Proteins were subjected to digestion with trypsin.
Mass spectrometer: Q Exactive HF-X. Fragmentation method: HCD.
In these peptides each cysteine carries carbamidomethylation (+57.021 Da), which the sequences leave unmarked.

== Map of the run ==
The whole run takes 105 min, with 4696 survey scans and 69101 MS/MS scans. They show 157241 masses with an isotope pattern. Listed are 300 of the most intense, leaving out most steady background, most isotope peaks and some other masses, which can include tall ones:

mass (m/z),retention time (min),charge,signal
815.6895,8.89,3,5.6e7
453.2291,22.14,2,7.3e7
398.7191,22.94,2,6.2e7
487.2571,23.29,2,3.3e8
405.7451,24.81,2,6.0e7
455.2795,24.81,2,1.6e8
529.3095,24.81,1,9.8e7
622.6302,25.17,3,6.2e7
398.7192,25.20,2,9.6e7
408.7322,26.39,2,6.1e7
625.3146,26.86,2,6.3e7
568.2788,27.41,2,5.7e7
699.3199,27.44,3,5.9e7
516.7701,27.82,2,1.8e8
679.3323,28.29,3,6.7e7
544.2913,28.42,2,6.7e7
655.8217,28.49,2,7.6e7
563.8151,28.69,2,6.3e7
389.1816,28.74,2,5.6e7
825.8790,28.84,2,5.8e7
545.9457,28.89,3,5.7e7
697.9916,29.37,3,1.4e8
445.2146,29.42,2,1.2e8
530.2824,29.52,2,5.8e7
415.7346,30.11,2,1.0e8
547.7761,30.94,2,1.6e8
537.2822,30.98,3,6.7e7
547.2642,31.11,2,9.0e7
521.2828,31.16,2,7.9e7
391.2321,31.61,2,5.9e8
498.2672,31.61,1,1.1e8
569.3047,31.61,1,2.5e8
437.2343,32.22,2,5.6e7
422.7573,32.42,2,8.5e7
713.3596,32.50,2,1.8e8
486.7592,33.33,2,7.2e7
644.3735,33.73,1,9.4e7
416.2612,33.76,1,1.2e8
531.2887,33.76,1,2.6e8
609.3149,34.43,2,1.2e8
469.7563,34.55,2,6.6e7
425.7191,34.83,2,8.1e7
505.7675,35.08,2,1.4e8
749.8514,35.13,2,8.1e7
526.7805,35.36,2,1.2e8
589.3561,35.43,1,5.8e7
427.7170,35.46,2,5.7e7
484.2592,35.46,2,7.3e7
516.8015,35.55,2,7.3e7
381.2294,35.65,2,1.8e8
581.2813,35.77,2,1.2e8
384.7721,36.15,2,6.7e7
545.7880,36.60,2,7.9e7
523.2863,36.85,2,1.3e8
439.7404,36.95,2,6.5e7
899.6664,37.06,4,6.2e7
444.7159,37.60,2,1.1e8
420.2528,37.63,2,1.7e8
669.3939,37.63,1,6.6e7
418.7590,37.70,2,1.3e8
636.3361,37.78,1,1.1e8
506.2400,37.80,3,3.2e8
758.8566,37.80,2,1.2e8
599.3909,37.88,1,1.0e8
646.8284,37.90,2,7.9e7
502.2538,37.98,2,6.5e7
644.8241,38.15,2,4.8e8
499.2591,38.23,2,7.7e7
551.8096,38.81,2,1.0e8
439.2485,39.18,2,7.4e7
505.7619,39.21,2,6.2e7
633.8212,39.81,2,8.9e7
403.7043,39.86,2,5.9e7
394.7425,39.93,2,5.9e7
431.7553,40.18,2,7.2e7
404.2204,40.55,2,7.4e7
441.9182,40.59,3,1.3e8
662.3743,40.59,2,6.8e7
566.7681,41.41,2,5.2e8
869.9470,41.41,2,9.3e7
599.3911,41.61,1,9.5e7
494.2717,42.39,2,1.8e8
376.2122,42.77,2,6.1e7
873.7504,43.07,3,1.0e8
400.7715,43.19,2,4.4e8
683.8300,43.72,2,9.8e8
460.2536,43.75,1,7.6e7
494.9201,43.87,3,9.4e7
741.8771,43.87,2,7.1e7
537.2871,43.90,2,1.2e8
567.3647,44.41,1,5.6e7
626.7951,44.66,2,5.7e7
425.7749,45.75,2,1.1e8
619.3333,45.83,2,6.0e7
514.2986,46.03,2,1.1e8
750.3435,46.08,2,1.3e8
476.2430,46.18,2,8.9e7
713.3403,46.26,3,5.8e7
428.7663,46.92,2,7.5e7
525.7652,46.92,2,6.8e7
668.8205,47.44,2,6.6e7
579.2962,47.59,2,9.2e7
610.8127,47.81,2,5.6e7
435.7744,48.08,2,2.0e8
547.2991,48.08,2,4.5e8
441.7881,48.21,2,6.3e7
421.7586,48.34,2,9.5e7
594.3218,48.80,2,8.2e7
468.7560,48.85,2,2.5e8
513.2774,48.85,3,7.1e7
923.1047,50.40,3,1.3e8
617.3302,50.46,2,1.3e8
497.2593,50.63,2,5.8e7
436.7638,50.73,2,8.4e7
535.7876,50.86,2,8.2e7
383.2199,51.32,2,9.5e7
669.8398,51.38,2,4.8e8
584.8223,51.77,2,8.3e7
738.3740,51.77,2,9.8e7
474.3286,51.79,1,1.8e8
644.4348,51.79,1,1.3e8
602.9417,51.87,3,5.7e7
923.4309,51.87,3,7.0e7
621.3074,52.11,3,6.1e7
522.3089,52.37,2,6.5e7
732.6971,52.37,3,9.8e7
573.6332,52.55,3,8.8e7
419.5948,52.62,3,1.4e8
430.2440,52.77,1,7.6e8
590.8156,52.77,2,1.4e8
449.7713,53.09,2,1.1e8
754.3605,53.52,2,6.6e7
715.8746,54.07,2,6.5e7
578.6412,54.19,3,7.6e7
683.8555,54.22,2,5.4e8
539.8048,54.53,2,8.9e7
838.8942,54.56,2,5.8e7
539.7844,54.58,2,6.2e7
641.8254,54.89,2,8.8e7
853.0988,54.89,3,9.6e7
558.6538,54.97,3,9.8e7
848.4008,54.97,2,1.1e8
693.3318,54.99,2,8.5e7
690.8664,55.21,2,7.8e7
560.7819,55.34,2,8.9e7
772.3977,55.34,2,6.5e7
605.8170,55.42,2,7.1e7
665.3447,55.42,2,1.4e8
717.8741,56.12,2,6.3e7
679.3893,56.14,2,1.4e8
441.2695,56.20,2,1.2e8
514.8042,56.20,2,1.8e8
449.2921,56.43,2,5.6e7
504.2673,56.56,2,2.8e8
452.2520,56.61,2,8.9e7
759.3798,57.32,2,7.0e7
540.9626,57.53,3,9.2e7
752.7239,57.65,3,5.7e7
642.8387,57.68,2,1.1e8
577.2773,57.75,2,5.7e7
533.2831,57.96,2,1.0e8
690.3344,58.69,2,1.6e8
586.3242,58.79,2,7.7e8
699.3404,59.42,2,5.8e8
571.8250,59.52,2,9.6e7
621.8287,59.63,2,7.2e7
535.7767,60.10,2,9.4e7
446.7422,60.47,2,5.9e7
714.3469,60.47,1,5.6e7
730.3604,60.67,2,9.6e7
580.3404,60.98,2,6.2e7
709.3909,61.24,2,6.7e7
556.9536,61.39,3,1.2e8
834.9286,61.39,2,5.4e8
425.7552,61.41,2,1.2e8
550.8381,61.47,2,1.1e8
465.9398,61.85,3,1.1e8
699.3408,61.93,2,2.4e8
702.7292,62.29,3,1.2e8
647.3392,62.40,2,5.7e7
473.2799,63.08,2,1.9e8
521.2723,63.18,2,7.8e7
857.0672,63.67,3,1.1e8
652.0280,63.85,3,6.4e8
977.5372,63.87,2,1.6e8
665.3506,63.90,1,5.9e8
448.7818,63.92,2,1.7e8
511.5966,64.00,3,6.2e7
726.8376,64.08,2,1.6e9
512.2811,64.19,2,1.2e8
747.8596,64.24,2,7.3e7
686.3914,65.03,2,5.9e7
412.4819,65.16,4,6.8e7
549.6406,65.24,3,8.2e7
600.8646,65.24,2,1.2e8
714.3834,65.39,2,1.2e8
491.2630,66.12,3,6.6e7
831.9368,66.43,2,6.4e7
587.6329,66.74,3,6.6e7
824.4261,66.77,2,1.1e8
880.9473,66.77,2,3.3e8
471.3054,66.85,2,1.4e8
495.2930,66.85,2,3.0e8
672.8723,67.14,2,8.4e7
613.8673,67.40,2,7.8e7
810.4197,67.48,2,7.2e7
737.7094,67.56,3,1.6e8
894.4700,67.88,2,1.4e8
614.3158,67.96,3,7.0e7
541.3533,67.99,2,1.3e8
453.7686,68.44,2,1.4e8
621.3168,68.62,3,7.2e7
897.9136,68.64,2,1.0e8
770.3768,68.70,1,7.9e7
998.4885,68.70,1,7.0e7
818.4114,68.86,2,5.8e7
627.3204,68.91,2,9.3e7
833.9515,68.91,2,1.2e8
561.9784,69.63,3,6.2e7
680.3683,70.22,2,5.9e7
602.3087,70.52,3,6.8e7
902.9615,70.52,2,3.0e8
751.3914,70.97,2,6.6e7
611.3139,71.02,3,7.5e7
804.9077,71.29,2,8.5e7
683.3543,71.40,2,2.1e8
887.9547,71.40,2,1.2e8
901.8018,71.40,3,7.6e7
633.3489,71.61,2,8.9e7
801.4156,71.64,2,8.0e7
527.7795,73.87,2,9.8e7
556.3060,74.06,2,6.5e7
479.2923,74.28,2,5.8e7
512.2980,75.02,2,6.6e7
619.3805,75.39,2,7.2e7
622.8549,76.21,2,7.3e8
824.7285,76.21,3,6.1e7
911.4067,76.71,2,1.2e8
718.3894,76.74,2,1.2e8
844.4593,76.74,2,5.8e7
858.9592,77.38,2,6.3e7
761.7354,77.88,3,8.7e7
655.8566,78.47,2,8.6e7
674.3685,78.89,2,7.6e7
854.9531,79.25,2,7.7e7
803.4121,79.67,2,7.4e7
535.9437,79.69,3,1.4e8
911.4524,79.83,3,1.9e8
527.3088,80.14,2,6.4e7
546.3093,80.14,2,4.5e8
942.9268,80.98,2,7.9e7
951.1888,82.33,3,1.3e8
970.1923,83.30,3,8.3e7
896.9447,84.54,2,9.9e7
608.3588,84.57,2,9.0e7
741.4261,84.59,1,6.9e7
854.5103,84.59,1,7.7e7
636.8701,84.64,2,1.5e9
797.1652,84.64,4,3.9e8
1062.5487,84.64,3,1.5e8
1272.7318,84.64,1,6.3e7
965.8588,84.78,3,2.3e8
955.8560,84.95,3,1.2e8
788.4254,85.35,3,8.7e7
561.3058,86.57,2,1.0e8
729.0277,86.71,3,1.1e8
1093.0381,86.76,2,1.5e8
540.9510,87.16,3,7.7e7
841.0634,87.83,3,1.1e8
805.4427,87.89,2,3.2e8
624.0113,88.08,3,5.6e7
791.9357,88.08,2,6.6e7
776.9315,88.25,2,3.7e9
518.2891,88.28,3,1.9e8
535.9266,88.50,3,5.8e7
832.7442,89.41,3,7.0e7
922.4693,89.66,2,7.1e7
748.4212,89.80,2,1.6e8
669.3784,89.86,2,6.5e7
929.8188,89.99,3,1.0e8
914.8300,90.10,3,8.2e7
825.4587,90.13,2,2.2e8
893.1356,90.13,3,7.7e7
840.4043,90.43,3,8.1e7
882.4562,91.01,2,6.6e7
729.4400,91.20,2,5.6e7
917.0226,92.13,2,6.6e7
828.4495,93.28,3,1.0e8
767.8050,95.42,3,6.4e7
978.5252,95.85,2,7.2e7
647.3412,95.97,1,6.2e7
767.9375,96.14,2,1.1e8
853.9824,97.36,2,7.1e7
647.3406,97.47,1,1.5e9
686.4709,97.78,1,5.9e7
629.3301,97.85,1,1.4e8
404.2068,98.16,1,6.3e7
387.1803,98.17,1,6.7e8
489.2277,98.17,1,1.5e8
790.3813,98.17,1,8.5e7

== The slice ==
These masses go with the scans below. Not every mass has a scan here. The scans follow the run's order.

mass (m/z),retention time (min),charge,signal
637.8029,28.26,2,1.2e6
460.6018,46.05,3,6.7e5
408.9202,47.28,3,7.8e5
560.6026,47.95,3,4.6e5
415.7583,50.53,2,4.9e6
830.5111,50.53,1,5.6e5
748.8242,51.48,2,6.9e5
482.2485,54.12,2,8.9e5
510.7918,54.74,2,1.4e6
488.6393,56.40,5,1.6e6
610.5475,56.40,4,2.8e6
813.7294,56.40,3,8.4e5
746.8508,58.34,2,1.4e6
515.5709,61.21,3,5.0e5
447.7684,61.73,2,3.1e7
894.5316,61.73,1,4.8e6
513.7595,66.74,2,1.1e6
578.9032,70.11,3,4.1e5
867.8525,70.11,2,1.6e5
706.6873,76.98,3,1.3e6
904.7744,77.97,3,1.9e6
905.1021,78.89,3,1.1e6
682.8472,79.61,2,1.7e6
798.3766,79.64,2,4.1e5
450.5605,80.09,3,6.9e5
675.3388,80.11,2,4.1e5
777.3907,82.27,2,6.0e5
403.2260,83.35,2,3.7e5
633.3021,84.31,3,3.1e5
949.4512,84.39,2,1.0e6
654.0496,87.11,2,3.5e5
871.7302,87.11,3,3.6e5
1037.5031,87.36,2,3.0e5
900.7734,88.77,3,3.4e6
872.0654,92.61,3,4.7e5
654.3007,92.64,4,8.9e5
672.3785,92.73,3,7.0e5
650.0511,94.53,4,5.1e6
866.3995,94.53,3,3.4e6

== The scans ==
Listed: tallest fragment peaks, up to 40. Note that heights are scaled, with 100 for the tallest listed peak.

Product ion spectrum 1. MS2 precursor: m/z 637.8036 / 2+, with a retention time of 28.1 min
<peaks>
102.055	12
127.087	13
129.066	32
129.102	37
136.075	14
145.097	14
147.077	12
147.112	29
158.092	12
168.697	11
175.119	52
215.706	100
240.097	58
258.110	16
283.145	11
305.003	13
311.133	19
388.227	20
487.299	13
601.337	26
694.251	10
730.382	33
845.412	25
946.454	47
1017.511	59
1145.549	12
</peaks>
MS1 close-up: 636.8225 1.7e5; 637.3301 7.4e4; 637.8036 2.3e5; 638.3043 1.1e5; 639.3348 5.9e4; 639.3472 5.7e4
Fragment assignments: y(1) at 175.119, y(3) at 388.227, y(4) at 487.299, y(5) at 601.337, y(6) at 730.382, y(7) at 845.412, y(8) at 946.454, y(9) at 1017.511, y(10) at 1145.549, b(2) at 258.110, y(1)-NH3 at 158.092, b(2)-H2O at 240.097, b(3)-H2O at 311.133, a(1) at 102.055
Leading candidate: EQATDENVNVR
Reliability: very high

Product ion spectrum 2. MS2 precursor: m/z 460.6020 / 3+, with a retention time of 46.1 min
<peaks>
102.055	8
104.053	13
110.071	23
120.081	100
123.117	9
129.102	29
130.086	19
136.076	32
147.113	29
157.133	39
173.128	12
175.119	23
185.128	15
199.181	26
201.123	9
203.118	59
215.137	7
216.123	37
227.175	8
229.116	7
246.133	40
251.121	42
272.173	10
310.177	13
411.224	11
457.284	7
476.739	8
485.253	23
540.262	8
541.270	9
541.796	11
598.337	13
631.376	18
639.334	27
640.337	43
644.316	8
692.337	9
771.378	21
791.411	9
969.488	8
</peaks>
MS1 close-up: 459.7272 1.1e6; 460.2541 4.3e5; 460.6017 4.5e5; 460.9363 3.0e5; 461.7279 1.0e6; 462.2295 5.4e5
Fragment assignments: y(1) at 175.119, y(2) at 272.173, y(4) at 457.284, y(8)++ at 485.253, y(9)++ at 541.796, y(10)++ at 598.337, b(2) at 185.128, y(8)-NH3++ at 476.739, a(2) at 157.133, imm H at 110.071, imm F at 120.081
Leading candidate: AILIFNNHGKPR
Reliability: very high

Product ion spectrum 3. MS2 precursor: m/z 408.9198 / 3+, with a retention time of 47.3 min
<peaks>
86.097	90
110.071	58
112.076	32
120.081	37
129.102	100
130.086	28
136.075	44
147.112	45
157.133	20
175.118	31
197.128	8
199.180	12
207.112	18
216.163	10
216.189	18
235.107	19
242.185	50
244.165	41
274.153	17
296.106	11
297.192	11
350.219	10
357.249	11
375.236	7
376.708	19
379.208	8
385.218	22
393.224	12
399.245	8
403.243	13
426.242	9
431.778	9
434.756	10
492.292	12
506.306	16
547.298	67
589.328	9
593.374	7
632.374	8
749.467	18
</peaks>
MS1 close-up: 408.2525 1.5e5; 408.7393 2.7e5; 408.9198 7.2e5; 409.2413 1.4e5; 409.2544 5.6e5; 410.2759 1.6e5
Fragment assignments: y(1) at 147.112, y(2) at 244.165, y(3) at 357.249, y(5) at 593.374, y(5)++ at 297.192, y(7) at 749.467, y(7)++ at 375.236, y(8)++ at 431.778, b(6) at 632.374, b(7)++ at 385.218, b(8)++ at 434.756, y(1)-H2O at 129.102, y(1)-NH3 at 130.086, b(2)-H2O at 274.153, b(7)-NH3++ at 376.708, b(8)-NH3++ at 426.242, precursor-NH3+++ at 403.243, internal YA-CO at 207.112, internal YA at 235.107, internal HVL at 350.219, internal GVHV at 393.224, imm L/I at 86.097, imm H at 110.071, imm Y at 136.075
Leading candidate: KYAIGVHVLPK
Reliability: very high

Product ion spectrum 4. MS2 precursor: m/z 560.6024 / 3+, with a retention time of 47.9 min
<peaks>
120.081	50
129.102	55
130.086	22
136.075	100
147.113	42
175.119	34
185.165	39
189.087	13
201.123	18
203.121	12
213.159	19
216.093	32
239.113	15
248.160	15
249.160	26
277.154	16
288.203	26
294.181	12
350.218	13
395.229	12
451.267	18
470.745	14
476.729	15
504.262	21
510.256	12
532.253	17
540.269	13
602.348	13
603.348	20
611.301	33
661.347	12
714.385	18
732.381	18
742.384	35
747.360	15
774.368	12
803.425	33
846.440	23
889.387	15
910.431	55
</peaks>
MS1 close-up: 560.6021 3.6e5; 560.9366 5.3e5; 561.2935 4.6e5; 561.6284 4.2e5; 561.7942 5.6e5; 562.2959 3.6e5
Fragment assignments: y(1) at 147.113, y(2) at 248.160, y(3) at 395.229, y(4) at 510.256, y(5) at 611.301, y(6) at 774.368, y(7) at 889.387, b(2) at 213.159, b(3) at 350.218, b(4) at 451.267, y(1)-H2O at 129.102, y(1)-NH3 at 130.086, a(2) at 185.165, internal HT at 239.113, imm F at 120.081, imm Y at 136.075
Leading candidate: IVHTPDQDYTDFTK
Reliability: very high

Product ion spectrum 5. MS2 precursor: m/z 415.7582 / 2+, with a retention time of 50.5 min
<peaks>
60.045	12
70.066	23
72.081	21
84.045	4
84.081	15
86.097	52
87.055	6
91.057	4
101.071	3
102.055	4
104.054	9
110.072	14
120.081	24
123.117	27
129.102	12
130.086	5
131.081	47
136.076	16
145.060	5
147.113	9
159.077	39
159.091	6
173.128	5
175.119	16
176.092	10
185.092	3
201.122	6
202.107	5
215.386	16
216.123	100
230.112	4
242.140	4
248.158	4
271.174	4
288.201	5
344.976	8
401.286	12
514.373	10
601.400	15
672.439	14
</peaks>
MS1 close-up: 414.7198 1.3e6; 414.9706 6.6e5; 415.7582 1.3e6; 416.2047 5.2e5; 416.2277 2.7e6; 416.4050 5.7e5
Fragment assignments: y(1) at 175.119, y(2) at 288.201, y(3) at 401.286, y(4) at 514.373, y(5) at 601.400, y(6) at 672.439, b(2) at 159.077, b(3) at 230.112, y(2)-NH3 at 271.174, a(1) at 60.045, a(2) at 131.081, imm L/I at 86.097
Leading candidate: SAASIILR
Reliability: very high

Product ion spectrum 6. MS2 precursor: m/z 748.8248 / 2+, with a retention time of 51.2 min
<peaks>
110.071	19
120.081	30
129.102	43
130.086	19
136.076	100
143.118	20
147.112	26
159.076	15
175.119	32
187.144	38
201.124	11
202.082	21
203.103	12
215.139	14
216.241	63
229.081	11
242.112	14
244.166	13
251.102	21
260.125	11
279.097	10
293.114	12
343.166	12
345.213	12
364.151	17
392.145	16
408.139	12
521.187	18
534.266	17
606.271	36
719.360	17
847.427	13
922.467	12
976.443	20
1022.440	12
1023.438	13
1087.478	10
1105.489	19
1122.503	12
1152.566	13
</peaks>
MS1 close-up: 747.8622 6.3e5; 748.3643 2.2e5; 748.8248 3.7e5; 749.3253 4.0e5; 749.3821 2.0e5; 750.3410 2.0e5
Fragment assignments: y(1) at 147.112, y(5) at 606.271, y(6) at 719.360, y(7) at 847.427, y(8) at 976.443, y(9) at 1105.489, b(2) at 229.081, b(3) at 392.145, b(4) at 521.187, y(1)-H2O at 129.102, y(1)-NH3 at 130.086, y(9)-H2O at 1087.478, a(3) at 364.151, internal DYE at 408.139, imm Y at 136.076
Leading candidate: [Acetyl]-ADYEEQISDQEK
Reliability: very high

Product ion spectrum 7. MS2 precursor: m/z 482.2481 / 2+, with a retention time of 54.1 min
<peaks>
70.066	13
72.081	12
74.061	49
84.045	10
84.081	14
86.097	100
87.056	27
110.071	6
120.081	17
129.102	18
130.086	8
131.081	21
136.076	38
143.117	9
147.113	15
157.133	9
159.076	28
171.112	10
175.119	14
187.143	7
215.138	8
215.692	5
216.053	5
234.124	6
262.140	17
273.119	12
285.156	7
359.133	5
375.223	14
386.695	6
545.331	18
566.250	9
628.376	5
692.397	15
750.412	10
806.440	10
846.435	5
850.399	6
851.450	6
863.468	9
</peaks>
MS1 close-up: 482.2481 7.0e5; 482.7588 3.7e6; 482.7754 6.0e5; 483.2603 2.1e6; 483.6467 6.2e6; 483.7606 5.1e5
Fragment assignments: y(1) at 175.119, y(4) at 566.250, y(7) at 850.399, b(2) at 171.112, b(3) at 285.156, y(2)-NH3 at 273.119, a(2) at 143.117, imm E-H2O at 84.045, imm L/I at 86.097, imm N at 87.056, imm F at 120.081
Leading candidate: LGNLFEDR
Reliability: very high

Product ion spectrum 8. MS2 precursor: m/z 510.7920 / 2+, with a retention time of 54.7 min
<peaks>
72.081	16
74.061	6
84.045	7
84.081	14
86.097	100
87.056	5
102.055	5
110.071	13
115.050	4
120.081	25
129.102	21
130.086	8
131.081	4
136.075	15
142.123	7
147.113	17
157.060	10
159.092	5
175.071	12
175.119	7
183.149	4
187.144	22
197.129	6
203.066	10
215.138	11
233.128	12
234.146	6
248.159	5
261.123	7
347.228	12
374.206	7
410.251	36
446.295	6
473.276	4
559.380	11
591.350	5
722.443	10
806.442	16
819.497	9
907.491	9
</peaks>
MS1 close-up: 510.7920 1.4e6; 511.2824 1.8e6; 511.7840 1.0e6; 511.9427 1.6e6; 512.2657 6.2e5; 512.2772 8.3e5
Fragment assignments: y(1) at 147.113, y(3) at 347.228, y(5) at 591.350, y(7) at 806.442, y(8) at 907.491, b(2) at 215.138, y(1)-H2O at 129.102, y(1)-NH3 at 130.086, b(2)-H2O at 197.129, a(2) at 187.144, imm T at 74.061, imm Q-NH3 at 84.045, imm K-NH3 at 84.081, imm L/I at 86.097
Leading candidate: ITSQLMSLK
Reliability: high
Probable second peptide in the scan: SDPYLVISK, charge 2, m/z 511.28; its peaks: b(2) at 203.066, y(2) at 234.146, y(4) at 446.295, y(5) at 559.380, y(6) at 722.443, y(7) at 819.497

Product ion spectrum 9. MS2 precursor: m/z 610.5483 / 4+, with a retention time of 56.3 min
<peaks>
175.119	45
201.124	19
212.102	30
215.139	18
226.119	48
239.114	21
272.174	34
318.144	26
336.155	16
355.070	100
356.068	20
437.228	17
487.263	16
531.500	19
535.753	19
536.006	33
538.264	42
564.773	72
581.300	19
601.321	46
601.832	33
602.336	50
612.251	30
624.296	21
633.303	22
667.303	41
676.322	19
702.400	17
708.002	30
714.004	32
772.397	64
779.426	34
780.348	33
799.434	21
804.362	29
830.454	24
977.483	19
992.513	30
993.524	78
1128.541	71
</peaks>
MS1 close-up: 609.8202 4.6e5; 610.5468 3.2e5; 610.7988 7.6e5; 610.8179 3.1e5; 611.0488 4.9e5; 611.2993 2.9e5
Fragment assignments: -
Leading candidate: unidentified

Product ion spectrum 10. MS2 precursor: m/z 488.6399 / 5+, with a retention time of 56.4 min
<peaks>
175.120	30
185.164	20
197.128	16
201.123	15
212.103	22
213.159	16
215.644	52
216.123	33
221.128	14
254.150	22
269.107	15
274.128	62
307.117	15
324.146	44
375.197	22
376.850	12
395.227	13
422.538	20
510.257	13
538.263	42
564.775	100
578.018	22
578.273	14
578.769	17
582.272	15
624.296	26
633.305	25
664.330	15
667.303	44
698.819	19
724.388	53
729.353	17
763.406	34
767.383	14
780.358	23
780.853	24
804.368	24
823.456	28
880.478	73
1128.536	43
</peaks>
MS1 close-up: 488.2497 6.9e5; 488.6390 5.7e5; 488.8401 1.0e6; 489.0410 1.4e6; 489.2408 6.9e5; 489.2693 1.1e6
Fragment assignments: -
Leading candidate: not identified

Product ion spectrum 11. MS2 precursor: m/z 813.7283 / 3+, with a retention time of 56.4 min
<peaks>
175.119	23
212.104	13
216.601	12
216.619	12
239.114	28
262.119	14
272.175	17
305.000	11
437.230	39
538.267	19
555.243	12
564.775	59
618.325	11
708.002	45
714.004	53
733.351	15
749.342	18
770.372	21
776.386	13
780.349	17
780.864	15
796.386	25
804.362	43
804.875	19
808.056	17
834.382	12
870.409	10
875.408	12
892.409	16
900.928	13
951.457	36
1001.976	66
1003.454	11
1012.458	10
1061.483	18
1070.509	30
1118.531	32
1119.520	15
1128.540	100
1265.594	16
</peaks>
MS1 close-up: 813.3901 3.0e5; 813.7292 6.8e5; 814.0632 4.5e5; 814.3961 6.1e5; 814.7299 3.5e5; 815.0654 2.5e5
Fragment assignments: -
Leading candidate: unidentified

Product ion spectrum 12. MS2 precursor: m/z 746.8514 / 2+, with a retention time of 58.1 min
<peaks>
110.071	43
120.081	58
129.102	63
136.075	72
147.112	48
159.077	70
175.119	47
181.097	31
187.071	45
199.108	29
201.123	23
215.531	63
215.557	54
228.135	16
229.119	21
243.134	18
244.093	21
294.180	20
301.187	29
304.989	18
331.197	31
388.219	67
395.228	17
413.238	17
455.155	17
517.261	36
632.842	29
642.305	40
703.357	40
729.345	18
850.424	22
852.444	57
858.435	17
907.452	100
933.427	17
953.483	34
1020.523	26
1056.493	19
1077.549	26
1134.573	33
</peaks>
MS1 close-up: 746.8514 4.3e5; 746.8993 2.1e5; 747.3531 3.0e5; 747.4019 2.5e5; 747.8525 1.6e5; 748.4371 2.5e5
Fragment assignments: y(1) at 147.112, y(3) at 331.197, y(4) at 388.219, y(5) at 517.261, y(7) at 703.357, y(8) at 850.424, y(9) at 907.452, y(10) at 1020.523, y(11) at 1077.549, y(12) at 1134.573, b(2) at 187.071, b(3) at 244.093, y(1)-H2O at 129.102, b(6)-H2O at 455.155, a(2) at 159.077, internal VE-CO at 201.123, internal GGL at 228.135, internal VE at 229.119, imm F at 120.081
Leading candidate: DAGDGGLGFSVEGPSK
Reliability: very high

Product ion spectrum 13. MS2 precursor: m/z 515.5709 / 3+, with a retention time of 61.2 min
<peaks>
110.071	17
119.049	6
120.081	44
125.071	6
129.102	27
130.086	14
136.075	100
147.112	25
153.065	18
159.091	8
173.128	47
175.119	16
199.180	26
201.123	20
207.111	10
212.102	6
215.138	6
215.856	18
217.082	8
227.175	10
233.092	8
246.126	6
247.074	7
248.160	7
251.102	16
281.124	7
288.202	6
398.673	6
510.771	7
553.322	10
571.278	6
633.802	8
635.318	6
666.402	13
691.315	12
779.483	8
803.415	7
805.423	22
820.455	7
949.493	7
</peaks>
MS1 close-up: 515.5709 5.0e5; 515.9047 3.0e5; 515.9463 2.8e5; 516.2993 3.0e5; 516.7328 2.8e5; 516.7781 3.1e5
Fragment assignments: y(1) at 147.112, y(2) at 248.160, y(7) at 820.455, y(8) at 949.493, y(9)++ at 510.771, y(11)++ at 633.802, y(12)++ at 691.315, y(1)-H2O at 129.102, y(1)-NH3 at 130.086, y(7)-NH3 at 803.415, a(2) at 251.102, imm Y at 136.075
Leading candidate: YDDMAEAMKEITK
Reliability: very high

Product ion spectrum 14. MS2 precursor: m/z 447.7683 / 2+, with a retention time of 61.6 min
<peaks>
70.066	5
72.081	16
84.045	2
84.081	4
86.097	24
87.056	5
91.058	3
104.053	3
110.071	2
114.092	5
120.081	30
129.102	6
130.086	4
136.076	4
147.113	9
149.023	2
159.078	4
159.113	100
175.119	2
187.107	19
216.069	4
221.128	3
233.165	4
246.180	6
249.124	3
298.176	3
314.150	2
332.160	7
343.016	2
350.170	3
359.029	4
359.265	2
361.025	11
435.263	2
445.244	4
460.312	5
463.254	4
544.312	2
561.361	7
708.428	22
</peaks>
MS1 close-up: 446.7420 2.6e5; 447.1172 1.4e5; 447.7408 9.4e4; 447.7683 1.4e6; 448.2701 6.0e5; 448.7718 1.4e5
Fragment assignments: y(1) at 147.113, y(2) at 246.180, y(3) at 359.265, y(4) at 460.312, y(5) at 561.361, y(6) at 708.428, b(2) at 187.107, y(1)-H2O at 129.102, y(1)-NH3 at 130.086, a(2) at 159.113, internal FT-CO at 221.128, internal FT at 249.124, internal FTT-H2O at 332.160, internal FTT at 350.170, internal FTTL at 463.254, imm V at 72.081, imm K-NH3 at 84.081, imm L/I at 86.097, imm F at 120.081
Leading candidate: SVFTTLVK
Reliability: very high

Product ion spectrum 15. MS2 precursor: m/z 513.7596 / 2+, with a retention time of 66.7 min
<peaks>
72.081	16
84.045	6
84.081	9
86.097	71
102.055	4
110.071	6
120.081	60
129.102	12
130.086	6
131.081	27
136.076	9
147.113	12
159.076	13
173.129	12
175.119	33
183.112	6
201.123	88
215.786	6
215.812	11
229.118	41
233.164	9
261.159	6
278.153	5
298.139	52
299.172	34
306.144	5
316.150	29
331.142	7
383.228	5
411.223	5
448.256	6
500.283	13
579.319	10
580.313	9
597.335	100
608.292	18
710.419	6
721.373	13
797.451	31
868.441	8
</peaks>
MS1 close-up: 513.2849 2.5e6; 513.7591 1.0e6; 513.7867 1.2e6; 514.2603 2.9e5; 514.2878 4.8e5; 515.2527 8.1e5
Fragment assignments: y(1) at 147.113, y(2) at 278.153, y(4) at 448.256, y(5) at 608.292, y(6) at 721.373, y(7) at 868.441, b(2) at 159.076, b(3) at 306.144, y(1)-H2O at 129.102, y(1)-NH3 at 130.086, a(2) at 131.081, internal LCG at 331.142, imm K-NH3 at 84.081, imm L/I at 86.097, imm F at 120.081
Leading candidate: SAFLCGIMK
Reliability: very high

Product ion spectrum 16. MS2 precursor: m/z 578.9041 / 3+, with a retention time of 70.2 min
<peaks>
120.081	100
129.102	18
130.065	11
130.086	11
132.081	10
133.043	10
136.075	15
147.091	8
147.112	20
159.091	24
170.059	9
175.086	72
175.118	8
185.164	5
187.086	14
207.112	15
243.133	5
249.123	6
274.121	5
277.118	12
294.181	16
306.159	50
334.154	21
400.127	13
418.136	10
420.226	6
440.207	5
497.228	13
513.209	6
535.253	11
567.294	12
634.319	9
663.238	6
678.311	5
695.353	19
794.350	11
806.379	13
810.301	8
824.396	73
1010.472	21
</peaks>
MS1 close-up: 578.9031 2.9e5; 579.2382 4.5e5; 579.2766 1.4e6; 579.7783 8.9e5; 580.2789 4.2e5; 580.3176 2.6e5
Fragment assignments: y(1) at 147.112, y(3) at 420.226, y(4) at 535.253, y(5) at 634.319, y(6) at 794.350, b(5) at 663.238, b(6) at 810.301, y(1)-H2O at 129.102, y(1)-NH3 at 130.086, a(2) at 207.112, imm F at 120.081, imm C(cam) at 133.043
Leading candidate: SFCHMFMCVDCLK
Reliability: very high
Probable second peptide in the scan: FWEQCIFK, charge 2, m/z 579.28; its peaks: y(2) at 294.181, b(2) at 334.154, y(4) at 567.294, y(5) at 695.353, y(6) at 824.396, y(7) at 1010.472

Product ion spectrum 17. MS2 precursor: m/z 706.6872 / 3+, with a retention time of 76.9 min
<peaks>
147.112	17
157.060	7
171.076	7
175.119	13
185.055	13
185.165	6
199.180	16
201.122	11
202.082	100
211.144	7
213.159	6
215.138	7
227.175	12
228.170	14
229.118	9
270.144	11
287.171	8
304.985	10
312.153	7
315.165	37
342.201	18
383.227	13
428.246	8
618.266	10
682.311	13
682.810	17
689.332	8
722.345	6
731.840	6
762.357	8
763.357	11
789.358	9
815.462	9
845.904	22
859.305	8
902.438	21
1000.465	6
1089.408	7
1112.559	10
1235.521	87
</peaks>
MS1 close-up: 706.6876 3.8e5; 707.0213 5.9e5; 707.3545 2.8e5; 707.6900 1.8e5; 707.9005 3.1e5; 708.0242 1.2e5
Fragment assignments: -
Leading candidate: no confident match

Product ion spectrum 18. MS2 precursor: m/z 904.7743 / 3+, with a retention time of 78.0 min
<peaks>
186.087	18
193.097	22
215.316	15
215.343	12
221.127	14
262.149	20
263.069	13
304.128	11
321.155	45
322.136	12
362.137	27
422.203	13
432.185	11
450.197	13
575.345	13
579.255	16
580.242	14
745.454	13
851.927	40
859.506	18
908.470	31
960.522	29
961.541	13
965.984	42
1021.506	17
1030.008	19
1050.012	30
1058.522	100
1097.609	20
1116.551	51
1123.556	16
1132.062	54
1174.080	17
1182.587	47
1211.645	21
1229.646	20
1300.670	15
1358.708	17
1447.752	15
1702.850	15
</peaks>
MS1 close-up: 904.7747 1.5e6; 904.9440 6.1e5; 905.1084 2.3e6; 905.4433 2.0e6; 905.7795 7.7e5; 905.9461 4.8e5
Fragment assignments: y(2) at 262.149, y(5) at 575.345, y(7) at 745.454, y(8) at 859.506, y(10) at 1097.609, y(11) at 1211.645, y(12) at 1358.708, y(15) at 1702.850, y(15)++ at 851.927, y(16)++ at 908.470, y(17)++ at 965.984, y(18)++ at 1030.008, y(19)++ at 1058.522, y(20)++ at 1132.062, y(21)++ at 1182.587, b(3) at 186.087, b(5) at 450.197, y(18)-NH3++ at 1021.506, y(19)-NH3++ at 1050.012, y(20)-NH3++ at 1123.556, y(21)-NH3++ at 1174.080, b(5)-H2O at 432.185, b(6)-H2O at 579.255, a(5) at 422.203
Leading candidate: GAGYTFGQDISEQFNHTNGLTLVSR
Reliability: very high

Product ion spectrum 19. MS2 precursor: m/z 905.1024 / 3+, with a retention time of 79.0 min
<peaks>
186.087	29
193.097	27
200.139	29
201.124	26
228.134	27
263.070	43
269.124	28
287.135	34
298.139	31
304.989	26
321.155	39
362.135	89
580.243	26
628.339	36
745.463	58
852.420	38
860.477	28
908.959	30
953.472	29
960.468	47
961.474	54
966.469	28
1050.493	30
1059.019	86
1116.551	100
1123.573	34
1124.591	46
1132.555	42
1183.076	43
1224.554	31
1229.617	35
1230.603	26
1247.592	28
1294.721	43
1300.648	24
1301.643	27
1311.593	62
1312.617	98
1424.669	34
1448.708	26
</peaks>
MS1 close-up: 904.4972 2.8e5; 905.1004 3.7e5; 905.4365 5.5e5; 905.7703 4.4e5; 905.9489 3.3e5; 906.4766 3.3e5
Compared with scan 18, the neutral mass is about 0.98 Da heavier. The peaks in common include that scan's b(3) and y(7). Moved by the same mass, divided by the ion's charge: that scan's y(8) to 860.477, y(15)++ to 852.420, y(16)++ to 908.959, y(17)++ to 966.469, y(19)++ to 1059.019.
Fragment assignments: y(7) at 745.463, y(8) at 860.477, y(15)++ at 852.420, y(16)++ at 908.959, y(17)++ at 966.469, y(19)++ at 1059.019, y(20)++ at 1132.555, y(21)++ at 1183.076, b(3) at 186.087, y(19)-NH3++ at 1050.493
Leading candidate: GAGYTFGQDISEQFNHTN[Deamidated]GLTLVSR
Reliability: high

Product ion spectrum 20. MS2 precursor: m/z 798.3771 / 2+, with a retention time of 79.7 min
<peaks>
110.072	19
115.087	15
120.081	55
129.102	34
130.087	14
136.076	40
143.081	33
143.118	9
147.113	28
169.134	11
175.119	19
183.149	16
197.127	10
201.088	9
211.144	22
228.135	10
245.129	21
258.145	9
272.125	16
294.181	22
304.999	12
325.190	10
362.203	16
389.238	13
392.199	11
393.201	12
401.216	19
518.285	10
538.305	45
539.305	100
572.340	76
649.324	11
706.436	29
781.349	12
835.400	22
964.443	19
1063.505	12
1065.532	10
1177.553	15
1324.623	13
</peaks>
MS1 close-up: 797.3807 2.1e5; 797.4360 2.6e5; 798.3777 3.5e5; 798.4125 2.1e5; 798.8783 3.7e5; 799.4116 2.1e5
Fragment assignments: y(1) at 147.113, y(3) at 389.238, y(4) at 518.285, y(5) at 649.324, y(6) at 835.400, y(7) at 964.443, y(8) at 1063.505, y(9) at 1177.553, y(10) at 1324.623, b(2) at 143.081, b(3) at 272.125, y(1)-H2O at 129.102, y(1)-NH3 at 130.087, y(2)-H2O at 258.145, a(2) at 115.087, imm F at 120.081
Leading candidate: AAEFNVEWMELEK
Reliability: very high

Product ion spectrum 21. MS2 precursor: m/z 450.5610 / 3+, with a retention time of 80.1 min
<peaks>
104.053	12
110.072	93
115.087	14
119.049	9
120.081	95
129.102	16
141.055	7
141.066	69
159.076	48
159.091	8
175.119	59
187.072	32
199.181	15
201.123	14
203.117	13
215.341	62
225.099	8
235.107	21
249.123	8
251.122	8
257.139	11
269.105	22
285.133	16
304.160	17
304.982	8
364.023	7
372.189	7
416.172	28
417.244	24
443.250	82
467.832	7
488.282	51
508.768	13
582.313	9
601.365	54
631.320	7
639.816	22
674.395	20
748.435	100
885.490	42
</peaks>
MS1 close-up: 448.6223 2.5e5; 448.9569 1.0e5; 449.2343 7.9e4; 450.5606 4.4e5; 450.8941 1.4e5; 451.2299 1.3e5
Fragment assignments: y(1) at 175.119, y(2) at 304.160, y(3) at 417.244, y(4) at 488.282, y(5) at 601.365, y(6) at 748.435, y(7) at 885.490, y(7)++ at 443.250, y(8)++ at 508.768, y(10)++ at 639.816, b(2) at 187.072, a(2) at 159.076, internal HF-CO at 257.139, internal MH at 269.105, internal HF at 285.133, internal FMH at 416.172, imm M at 104.053, imm H at 110.072, imm F at 120.081
Leading candidate: ADFMHFLAIER
Reliability: very high

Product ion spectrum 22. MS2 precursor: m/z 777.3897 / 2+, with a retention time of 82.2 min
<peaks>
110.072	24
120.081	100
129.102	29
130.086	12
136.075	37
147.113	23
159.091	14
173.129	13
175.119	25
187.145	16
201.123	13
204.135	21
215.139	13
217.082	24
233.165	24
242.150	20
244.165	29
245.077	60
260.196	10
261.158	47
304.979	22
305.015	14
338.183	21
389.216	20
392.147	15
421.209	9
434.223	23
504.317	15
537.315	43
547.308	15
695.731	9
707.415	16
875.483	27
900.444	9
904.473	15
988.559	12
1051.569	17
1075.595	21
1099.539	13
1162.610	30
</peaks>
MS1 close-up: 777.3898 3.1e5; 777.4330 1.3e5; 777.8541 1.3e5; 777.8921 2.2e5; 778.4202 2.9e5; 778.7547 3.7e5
Fragment assignments: y(1) at 147.113, y(2) at 204.135, y(4) at 434.223, y(5) at 547.308, y(8) at 875.483, y(9) at 988.559, y(10) at 1075.595, b(2) at 245.077, b(3) at 392.147, y(1)-H2O at 129.102, y(1)-NH3 at 130.086, a(2) at 217.082, internal SI-CO at 173.129, internal IT-CO at 187.145, internal SI at 201.123, internal IT at 215.139, internal QI at 242.150, imm F at 120.081
Leading candidate: DEFSSISQIITEGK
Reliability: very high

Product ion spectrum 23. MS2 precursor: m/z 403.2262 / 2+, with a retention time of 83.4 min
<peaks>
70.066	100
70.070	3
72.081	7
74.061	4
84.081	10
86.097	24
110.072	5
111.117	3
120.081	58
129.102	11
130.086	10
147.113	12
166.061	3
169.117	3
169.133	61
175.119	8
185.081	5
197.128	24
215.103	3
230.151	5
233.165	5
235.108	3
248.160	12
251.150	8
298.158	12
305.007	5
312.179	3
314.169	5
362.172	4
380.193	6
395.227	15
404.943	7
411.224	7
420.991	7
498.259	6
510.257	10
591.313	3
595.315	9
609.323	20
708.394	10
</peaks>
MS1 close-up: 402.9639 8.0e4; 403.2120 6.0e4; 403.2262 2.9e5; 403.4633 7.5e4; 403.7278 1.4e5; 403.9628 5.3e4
Fragment assignments: y(1) at 147.113, y(2) at 248.160, y(3) at 395.227, y(4) at 510.257, y(5) at 609.323, y(6) at 708.394, b(2) at 197.128, b(4) at 411.224, y(1)-H2O at 129.102, y(1)-NH3 at 130.086, y(2)-H2O at 230.151, y(5)-H2O at 591.313, a(2) at 169.133, internal VD at 215.103, internal VVD at 314.169, internal VDF at 362.172, imm P at 70.066, imm V at 72.081, imm T at 74.061, imm K-NH3 at 84.081, imm F at 120.081
Leading candidate: PVVDFTK
Reliability: very high

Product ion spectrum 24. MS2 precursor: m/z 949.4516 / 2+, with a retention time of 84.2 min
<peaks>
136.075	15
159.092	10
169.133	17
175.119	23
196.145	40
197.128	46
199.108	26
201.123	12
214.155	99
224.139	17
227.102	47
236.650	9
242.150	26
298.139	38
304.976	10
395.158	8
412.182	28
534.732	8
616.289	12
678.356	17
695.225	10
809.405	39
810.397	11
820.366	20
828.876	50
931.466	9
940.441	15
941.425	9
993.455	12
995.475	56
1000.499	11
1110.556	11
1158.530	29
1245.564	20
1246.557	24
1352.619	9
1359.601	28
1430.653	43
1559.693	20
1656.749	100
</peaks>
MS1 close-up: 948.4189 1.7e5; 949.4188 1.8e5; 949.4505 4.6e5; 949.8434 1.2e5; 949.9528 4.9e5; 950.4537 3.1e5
Fragment assignments: y(1) at 175.119, y(5) at 678.356, y(7) at 995.475, y(8) at 1158.530, y(9) at 1245.564, y(10) at 1359.601, y(11) at 1430.653, y(12) at 1559.693, y(13) at 1656.749, y(13)++ at 828.876, b(2) at 242.150, y(13)-NH3++ at 820.366, b(2)-H2O at 224.139, a(2) at 214.155, precursor-H2O++ at 940.441, internal PE-CO at 199.108, internal PE at 227.102, internal PEA at 298.139, internal PEAN at 412.182, imm Y at 136.075, imm W at 159.092, y(9) isotope at 1246.557
Leading candidate: QIPEANSYWMNEFIR
Reliability: very high

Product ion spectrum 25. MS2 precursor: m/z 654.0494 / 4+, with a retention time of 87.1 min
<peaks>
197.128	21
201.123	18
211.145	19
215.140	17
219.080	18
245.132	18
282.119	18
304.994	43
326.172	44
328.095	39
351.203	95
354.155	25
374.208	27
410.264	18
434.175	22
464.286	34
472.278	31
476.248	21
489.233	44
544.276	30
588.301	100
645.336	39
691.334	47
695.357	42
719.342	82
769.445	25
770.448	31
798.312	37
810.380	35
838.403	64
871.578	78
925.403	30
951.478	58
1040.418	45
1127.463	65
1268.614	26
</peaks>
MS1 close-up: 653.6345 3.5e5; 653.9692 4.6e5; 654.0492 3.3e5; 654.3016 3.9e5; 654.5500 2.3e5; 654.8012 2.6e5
Fragment assignments: y(4) at 544.276, y(5) at 691.334, y(6) at 838.403, y(7) at 951.478, y(7)++ at 476.248, y(10) at 1268.614, b(3) at 282.119, b(8) at 798.312, b(9)-H2O++ at 434.175
Leading candidate: SGHPTSCASM[Oxidation]AEIMSVLFFHTMR
Reliability: low
Close rivals: SGHPTSCASMAEIM[Oxidation]SVLFFHTMR (very low)
Same sequence; the site is what is uncertain.

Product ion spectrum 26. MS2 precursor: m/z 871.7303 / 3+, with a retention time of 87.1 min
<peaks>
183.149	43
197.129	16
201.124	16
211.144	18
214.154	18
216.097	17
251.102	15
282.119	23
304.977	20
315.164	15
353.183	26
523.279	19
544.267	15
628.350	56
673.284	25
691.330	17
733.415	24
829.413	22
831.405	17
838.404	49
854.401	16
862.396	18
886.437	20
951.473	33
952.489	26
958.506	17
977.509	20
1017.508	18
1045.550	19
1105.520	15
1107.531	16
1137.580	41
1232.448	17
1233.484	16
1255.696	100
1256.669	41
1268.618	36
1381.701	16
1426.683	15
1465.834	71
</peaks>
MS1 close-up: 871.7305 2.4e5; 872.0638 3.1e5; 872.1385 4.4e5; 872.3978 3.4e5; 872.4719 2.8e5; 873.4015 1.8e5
Fragment assignments: y(4) at 544.267, y(5) at 691.330, y(6) at 838.404, y(7) at 951.473, y(9) at 1137.580, y(10) at 1268.618, y(11) at 1381.701, b(3) at 282.119, b(12) at 1232.448, b(13)++ at 673.284
Leading candidate: SGHPTSCASM[Oxidation]AEIMSVLFFHTMR
Reliability: high

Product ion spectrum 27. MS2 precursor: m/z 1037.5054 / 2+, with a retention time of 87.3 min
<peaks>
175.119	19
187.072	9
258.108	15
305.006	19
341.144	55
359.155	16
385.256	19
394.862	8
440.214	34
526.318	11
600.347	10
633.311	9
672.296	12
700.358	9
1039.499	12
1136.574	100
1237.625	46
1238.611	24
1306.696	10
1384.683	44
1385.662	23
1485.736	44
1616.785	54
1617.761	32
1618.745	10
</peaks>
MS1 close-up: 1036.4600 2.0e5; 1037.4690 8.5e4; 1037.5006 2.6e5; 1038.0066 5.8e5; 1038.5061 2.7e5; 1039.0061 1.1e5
Fragment assignments: y(1) at 175.119, y(3) at 385.256, y(6) at 600.347, y(10) at 1136.574, y(11) at 1237.625, y(12) at 1384.683, y(13) at 1485.736, y(14) at 1616.785, b(2) at 187.072, b(3) at 258.108, b(4) at 359.155, b(4)-H2O at 341.144, b(5)-H2O at 440.214, b(7)-H2O at 672.296
Leading candidate: DAATVMTFTPYFEGSAPLR
Reliability: very high

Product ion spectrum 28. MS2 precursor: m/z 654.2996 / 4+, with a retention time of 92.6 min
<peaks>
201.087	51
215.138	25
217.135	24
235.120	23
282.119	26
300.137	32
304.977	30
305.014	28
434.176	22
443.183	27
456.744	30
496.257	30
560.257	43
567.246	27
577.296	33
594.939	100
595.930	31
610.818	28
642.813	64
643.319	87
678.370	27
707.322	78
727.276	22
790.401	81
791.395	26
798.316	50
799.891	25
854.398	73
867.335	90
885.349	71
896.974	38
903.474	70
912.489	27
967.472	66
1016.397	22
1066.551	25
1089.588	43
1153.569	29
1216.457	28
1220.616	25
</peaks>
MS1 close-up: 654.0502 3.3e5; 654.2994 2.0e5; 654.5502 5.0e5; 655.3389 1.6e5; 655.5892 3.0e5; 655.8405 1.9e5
Fragment assignments: y(4) at 560.257, y(5) at 707.322, y(6) at 854.398, y(7) at 967.472, y(8) at 1066.551, y(9) at 1153.569, y(9)++ at 577.296, y(10)++ at 642.813, b(3) at 282.119, b(6) at 567.246, b(7) at 727.276, b(8) at 798.316, b(9) at 885.349, b(9)++ at 443.183, b(10) at 1016.397, b(12) at 1216.457, y(4)-CH4SO at 496.257, y(7)-CH4SO at 903.474, y(10)-CH4SO at 1220.616, y(13)-H2O++ at 790.401, b(9)-H2O at 867.335, b(9)-H2O++ at 434.176, internal AE at 201.087, internal HP at 235.120, y(10)++ isotope at 643.319
Leading candidate: SGHPTSCASMAEIMSVLFFHTM[Oxidation]R as its M+1 isotope
Reliability: high

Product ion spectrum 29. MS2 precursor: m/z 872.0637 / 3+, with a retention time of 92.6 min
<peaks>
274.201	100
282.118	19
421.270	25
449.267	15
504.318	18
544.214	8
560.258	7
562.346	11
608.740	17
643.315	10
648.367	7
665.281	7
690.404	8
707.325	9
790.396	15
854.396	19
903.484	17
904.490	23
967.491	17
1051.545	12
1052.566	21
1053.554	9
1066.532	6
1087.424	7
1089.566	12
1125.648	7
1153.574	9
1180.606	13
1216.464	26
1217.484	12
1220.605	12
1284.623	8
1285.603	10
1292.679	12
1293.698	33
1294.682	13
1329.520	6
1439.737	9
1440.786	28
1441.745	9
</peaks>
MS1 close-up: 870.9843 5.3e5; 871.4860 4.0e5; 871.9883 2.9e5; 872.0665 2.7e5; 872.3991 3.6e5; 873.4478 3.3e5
Fragment assignments: y(4) at 560.258, y(5) at 707.325, y(6) at 854.396, y(7) at 967.491, y(8) at 1066.532, y(9) at 1153.574, y(10) at 1284.623, b(3) at 282.118, b(11) at 1087.424, b(11)++ at 544.214, b(12) at 1216.464, b(12)++ at 608.740, b(13)++ at 665.281, y(7)-CH4SO at 903.484, y(13)-H2O++ at 790.396, y(7)-CH4SO isotope at 904.490
Leading candidate: SGHPTSCASMAEIMSVLFFHTM[Oxidation]R as its M+1 isotope
Reliability: high
Close rivals: SGHPTSCASMAEIMSVLFFH[Oxidation]TMR as its M+1 isotope (very low)
Same sequence; the site is what is uncertain.

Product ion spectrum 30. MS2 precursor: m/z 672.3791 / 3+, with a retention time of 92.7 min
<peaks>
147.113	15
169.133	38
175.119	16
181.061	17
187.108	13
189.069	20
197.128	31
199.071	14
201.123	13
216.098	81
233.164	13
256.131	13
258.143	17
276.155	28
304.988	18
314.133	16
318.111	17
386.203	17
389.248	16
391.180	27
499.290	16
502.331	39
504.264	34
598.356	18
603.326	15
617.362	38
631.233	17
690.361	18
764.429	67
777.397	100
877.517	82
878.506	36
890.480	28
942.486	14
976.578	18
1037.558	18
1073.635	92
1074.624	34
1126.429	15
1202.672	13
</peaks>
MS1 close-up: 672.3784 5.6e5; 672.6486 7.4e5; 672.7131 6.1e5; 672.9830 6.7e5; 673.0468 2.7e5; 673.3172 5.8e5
Fragment assignments: y(3) at 389.248, y(4) at 502.331, y(5) at 617.362, y(6) at 764.429, y(7) at 877.517, y(8) at 976.578, y(9) at 1073.635, y(10) at 1202.672, b(2) at 216.098, b(4) at 386.203, b(5) at 499.290, b(6) at 598.356, b(9) at 942.486, b(2)-NH3 at 199.071, internal PV-CO at 169.133, internal VS at 187.108, internal PV at 197.128, internal LS at 201.123
Leading candidate: SQIGIVSQEPVLFDLSIR[Methyl]
Reliability: low
Close rivals: SQIGIVSQEPVLFD[Methyl]LSIR (very low)
Same sequence; the site is what is uncertain.

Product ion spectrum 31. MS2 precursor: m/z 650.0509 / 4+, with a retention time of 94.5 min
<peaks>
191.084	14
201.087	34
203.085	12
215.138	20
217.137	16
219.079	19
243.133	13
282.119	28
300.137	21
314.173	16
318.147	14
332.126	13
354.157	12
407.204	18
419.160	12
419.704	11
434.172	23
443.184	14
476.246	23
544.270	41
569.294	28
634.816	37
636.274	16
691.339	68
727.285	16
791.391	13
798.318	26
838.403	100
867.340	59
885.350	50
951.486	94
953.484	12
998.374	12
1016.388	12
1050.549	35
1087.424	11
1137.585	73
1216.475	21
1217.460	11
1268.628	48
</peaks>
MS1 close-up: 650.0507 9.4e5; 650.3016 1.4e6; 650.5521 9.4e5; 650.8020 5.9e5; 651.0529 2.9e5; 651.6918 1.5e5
Against scan 26, this peptide measures about 15.99 Da lighter. The peaks in common include scan 26's b(3), y(4), y(5), y(6), y(7), y(9) and y(10). Moved by the same mass: that scan's b(12) to 1216.475.
Fragment assignments: y(3) at 407.204, y(4) at 544.270, y(5) at 691.339, y(6) at 838.403, y(6)++ at 419.704, y(7) at 951.486, y(7)++ at 476.246, y(8) at 1050.549, y(9) at 1137.585, y(9)++ at 569.294, y(10) at 1268.628, y(10)++ at 634.816, y(13)++ at 791.391, b(3) at 282.119, b(7) at 727.285, b(8) at 798.318, b(9) at 885.350, b(9)++ at 443.184, b(10) at 1016.388, b(11) at 1087.424, b(12) at 1216.475, b(9)-H2O at 867.340, b(9)-H2O++ at 434.172, b(10)-H2O at 998.374, internal SM-CO at 191.084, internal AE at 201.087, internal MA at 203.085, internal EI-CO at 215.138, internal SM at 219.079, internal EI at 243.133, internal MSV-H2O at 300.137, internal AEI at 314.173, internal MSV at 318.147, internal MAE at 332.126, internal SMAE at 419.160
Leading candidate: SGHPTSCASMAEIMSVLFFHTMR
Reliability: very high

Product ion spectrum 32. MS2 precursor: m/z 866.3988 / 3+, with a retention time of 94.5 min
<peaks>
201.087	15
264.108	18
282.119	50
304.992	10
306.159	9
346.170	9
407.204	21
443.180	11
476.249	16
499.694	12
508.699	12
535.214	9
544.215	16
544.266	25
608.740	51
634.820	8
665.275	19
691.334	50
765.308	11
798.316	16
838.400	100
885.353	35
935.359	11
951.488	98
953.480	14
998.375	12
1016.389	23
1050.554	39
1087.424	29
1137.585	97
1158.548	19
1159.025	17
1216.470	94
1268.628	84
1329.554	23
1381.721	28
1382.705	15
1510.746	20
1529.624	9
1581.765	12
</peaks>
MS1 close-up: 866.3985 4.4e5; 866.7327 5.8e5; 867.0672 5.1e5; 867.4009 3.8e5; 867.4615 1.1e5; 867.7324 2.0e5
The same neutral mass as scan 31, at another charge and at about the same time. Shared peaks include scan 31's y(5), y(6), y(7), y(7)++, y(8), y(9), y(10) and y(10)++.
Fragment assignments: y(2) at 306.159, y(3) at 407.204, y(4) at 544.266, y(5) at 691.334, y(5)++ at 346.170, y(6) at 838.400, y(7) at 951.488, y(7)++ at 476.249, y(8) at 1050.554, y(9) at 1137.585, y(10) at 1268.628, y(10)++ at 634.820, y(11) at 1381.721, y(12) at 1510.746, y(13) at 1581.765, y(20)++ at 1158.548, b(3) at 282.119, b(8) at 798.316, b(9) at 885.353, b(9)++ at 443.180, b(10) at 1016.389, b(10)++ at 508.699, b(11) at 1087.424, b(11)++ at 544.215, b(12) at 1216.470, b(12)++ at 608.740, b(13) at 1329.554, b(13)++ at 665.275, b(3)-H2O at 264.108, b(10)-H2O at 998.375, b(10)-H2O++ at 499.694, b(11)-H2O++ at 535.214, b(15)-H2O at 1529.624, b(15)-H2O++ at 765.308, internal AE at 201.087
Leading candidate: SGHPTSCASMAEIMSVLFFHTMR
Reliability: very high

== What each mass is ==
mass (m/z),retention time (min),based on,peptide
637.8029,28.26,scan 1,EQATDENVNVR
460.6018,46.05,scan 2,AILIFNNHGKPR
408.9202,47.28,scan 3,KYAIGVHVLPK
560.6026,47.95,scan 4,IVHTPDQDYTDFTK
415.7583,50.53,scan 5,SAASIILR
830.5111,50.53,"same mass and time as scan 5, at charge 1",SAASIILR
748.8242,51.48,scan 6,[Acetyl]-ADYEEQISDQEK
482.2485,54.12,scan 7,LGNLFEDR
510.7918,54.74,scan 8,ITSQLMSLK
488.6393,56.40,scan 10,unassigned
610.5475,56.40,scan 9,unassigned
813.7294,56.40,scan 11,unassigned
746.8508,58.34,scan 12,DAGDGGLGFSVEGPSK
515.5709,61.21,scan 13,YDDMAEAMKEITK
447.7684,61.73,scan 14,SVFTTLVK
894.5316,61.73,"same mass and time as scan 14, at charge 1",SVFTTLVK
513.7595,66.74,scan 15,SAFLCGIMK
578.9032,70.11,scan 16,SFCHMFMCVDCLK
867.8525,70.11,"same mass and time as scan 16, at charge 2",SFCHMFMCVDCLK
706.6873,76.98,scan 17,unassigned
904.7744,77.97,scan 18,GAGYTFGQDISEQFNHTNGLTLVSR
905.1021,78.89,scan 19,GAGYTFGQDISEQFNHTN[Deamidated]GLTLVSR
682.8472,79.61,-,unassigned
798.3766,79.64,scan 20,AAEFNVEWMELEK
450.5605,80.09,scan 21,ADFMHFLAIER
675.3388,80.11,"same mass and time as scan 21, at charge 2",ADFMHFLAIER
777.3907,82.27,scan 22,DEFSSISQIITEGK
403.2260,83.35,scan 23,PVVDFTK
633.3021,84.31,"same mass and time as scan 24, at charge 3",QIPEANSYWMNEFIR
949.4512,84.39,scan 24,QIPEANSYWMNEFIR
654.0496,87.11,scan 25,SGHPTSCASM[Oxidation]AEIMSVLFFHTMR (site uncertain)
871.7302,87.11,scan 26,SGHPTSCASM[Oxidation]AEIMSVLFFHTMR
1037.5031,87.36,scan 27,DAATVMTFTPYFEGSAPLR
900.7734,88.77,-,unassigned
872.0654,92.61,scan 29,SGHPTSCASMAEIMSVLFFHTM[Oxidation]R as its M+1 isotope (site uncertain)
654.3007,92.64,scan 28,SGHPTSCASMAEIMSVLFFHTM[Oxidation]R as its M+1 isotope
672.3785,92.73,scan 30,SQIGIVSQEPVLFDLSIR[Methyl] (only a guess)
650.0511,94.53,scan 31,SGHPTSCASMAEIMSVLFFHTMR
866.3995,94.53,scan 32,SGHPTSCASMAEIMSVLFFHTMR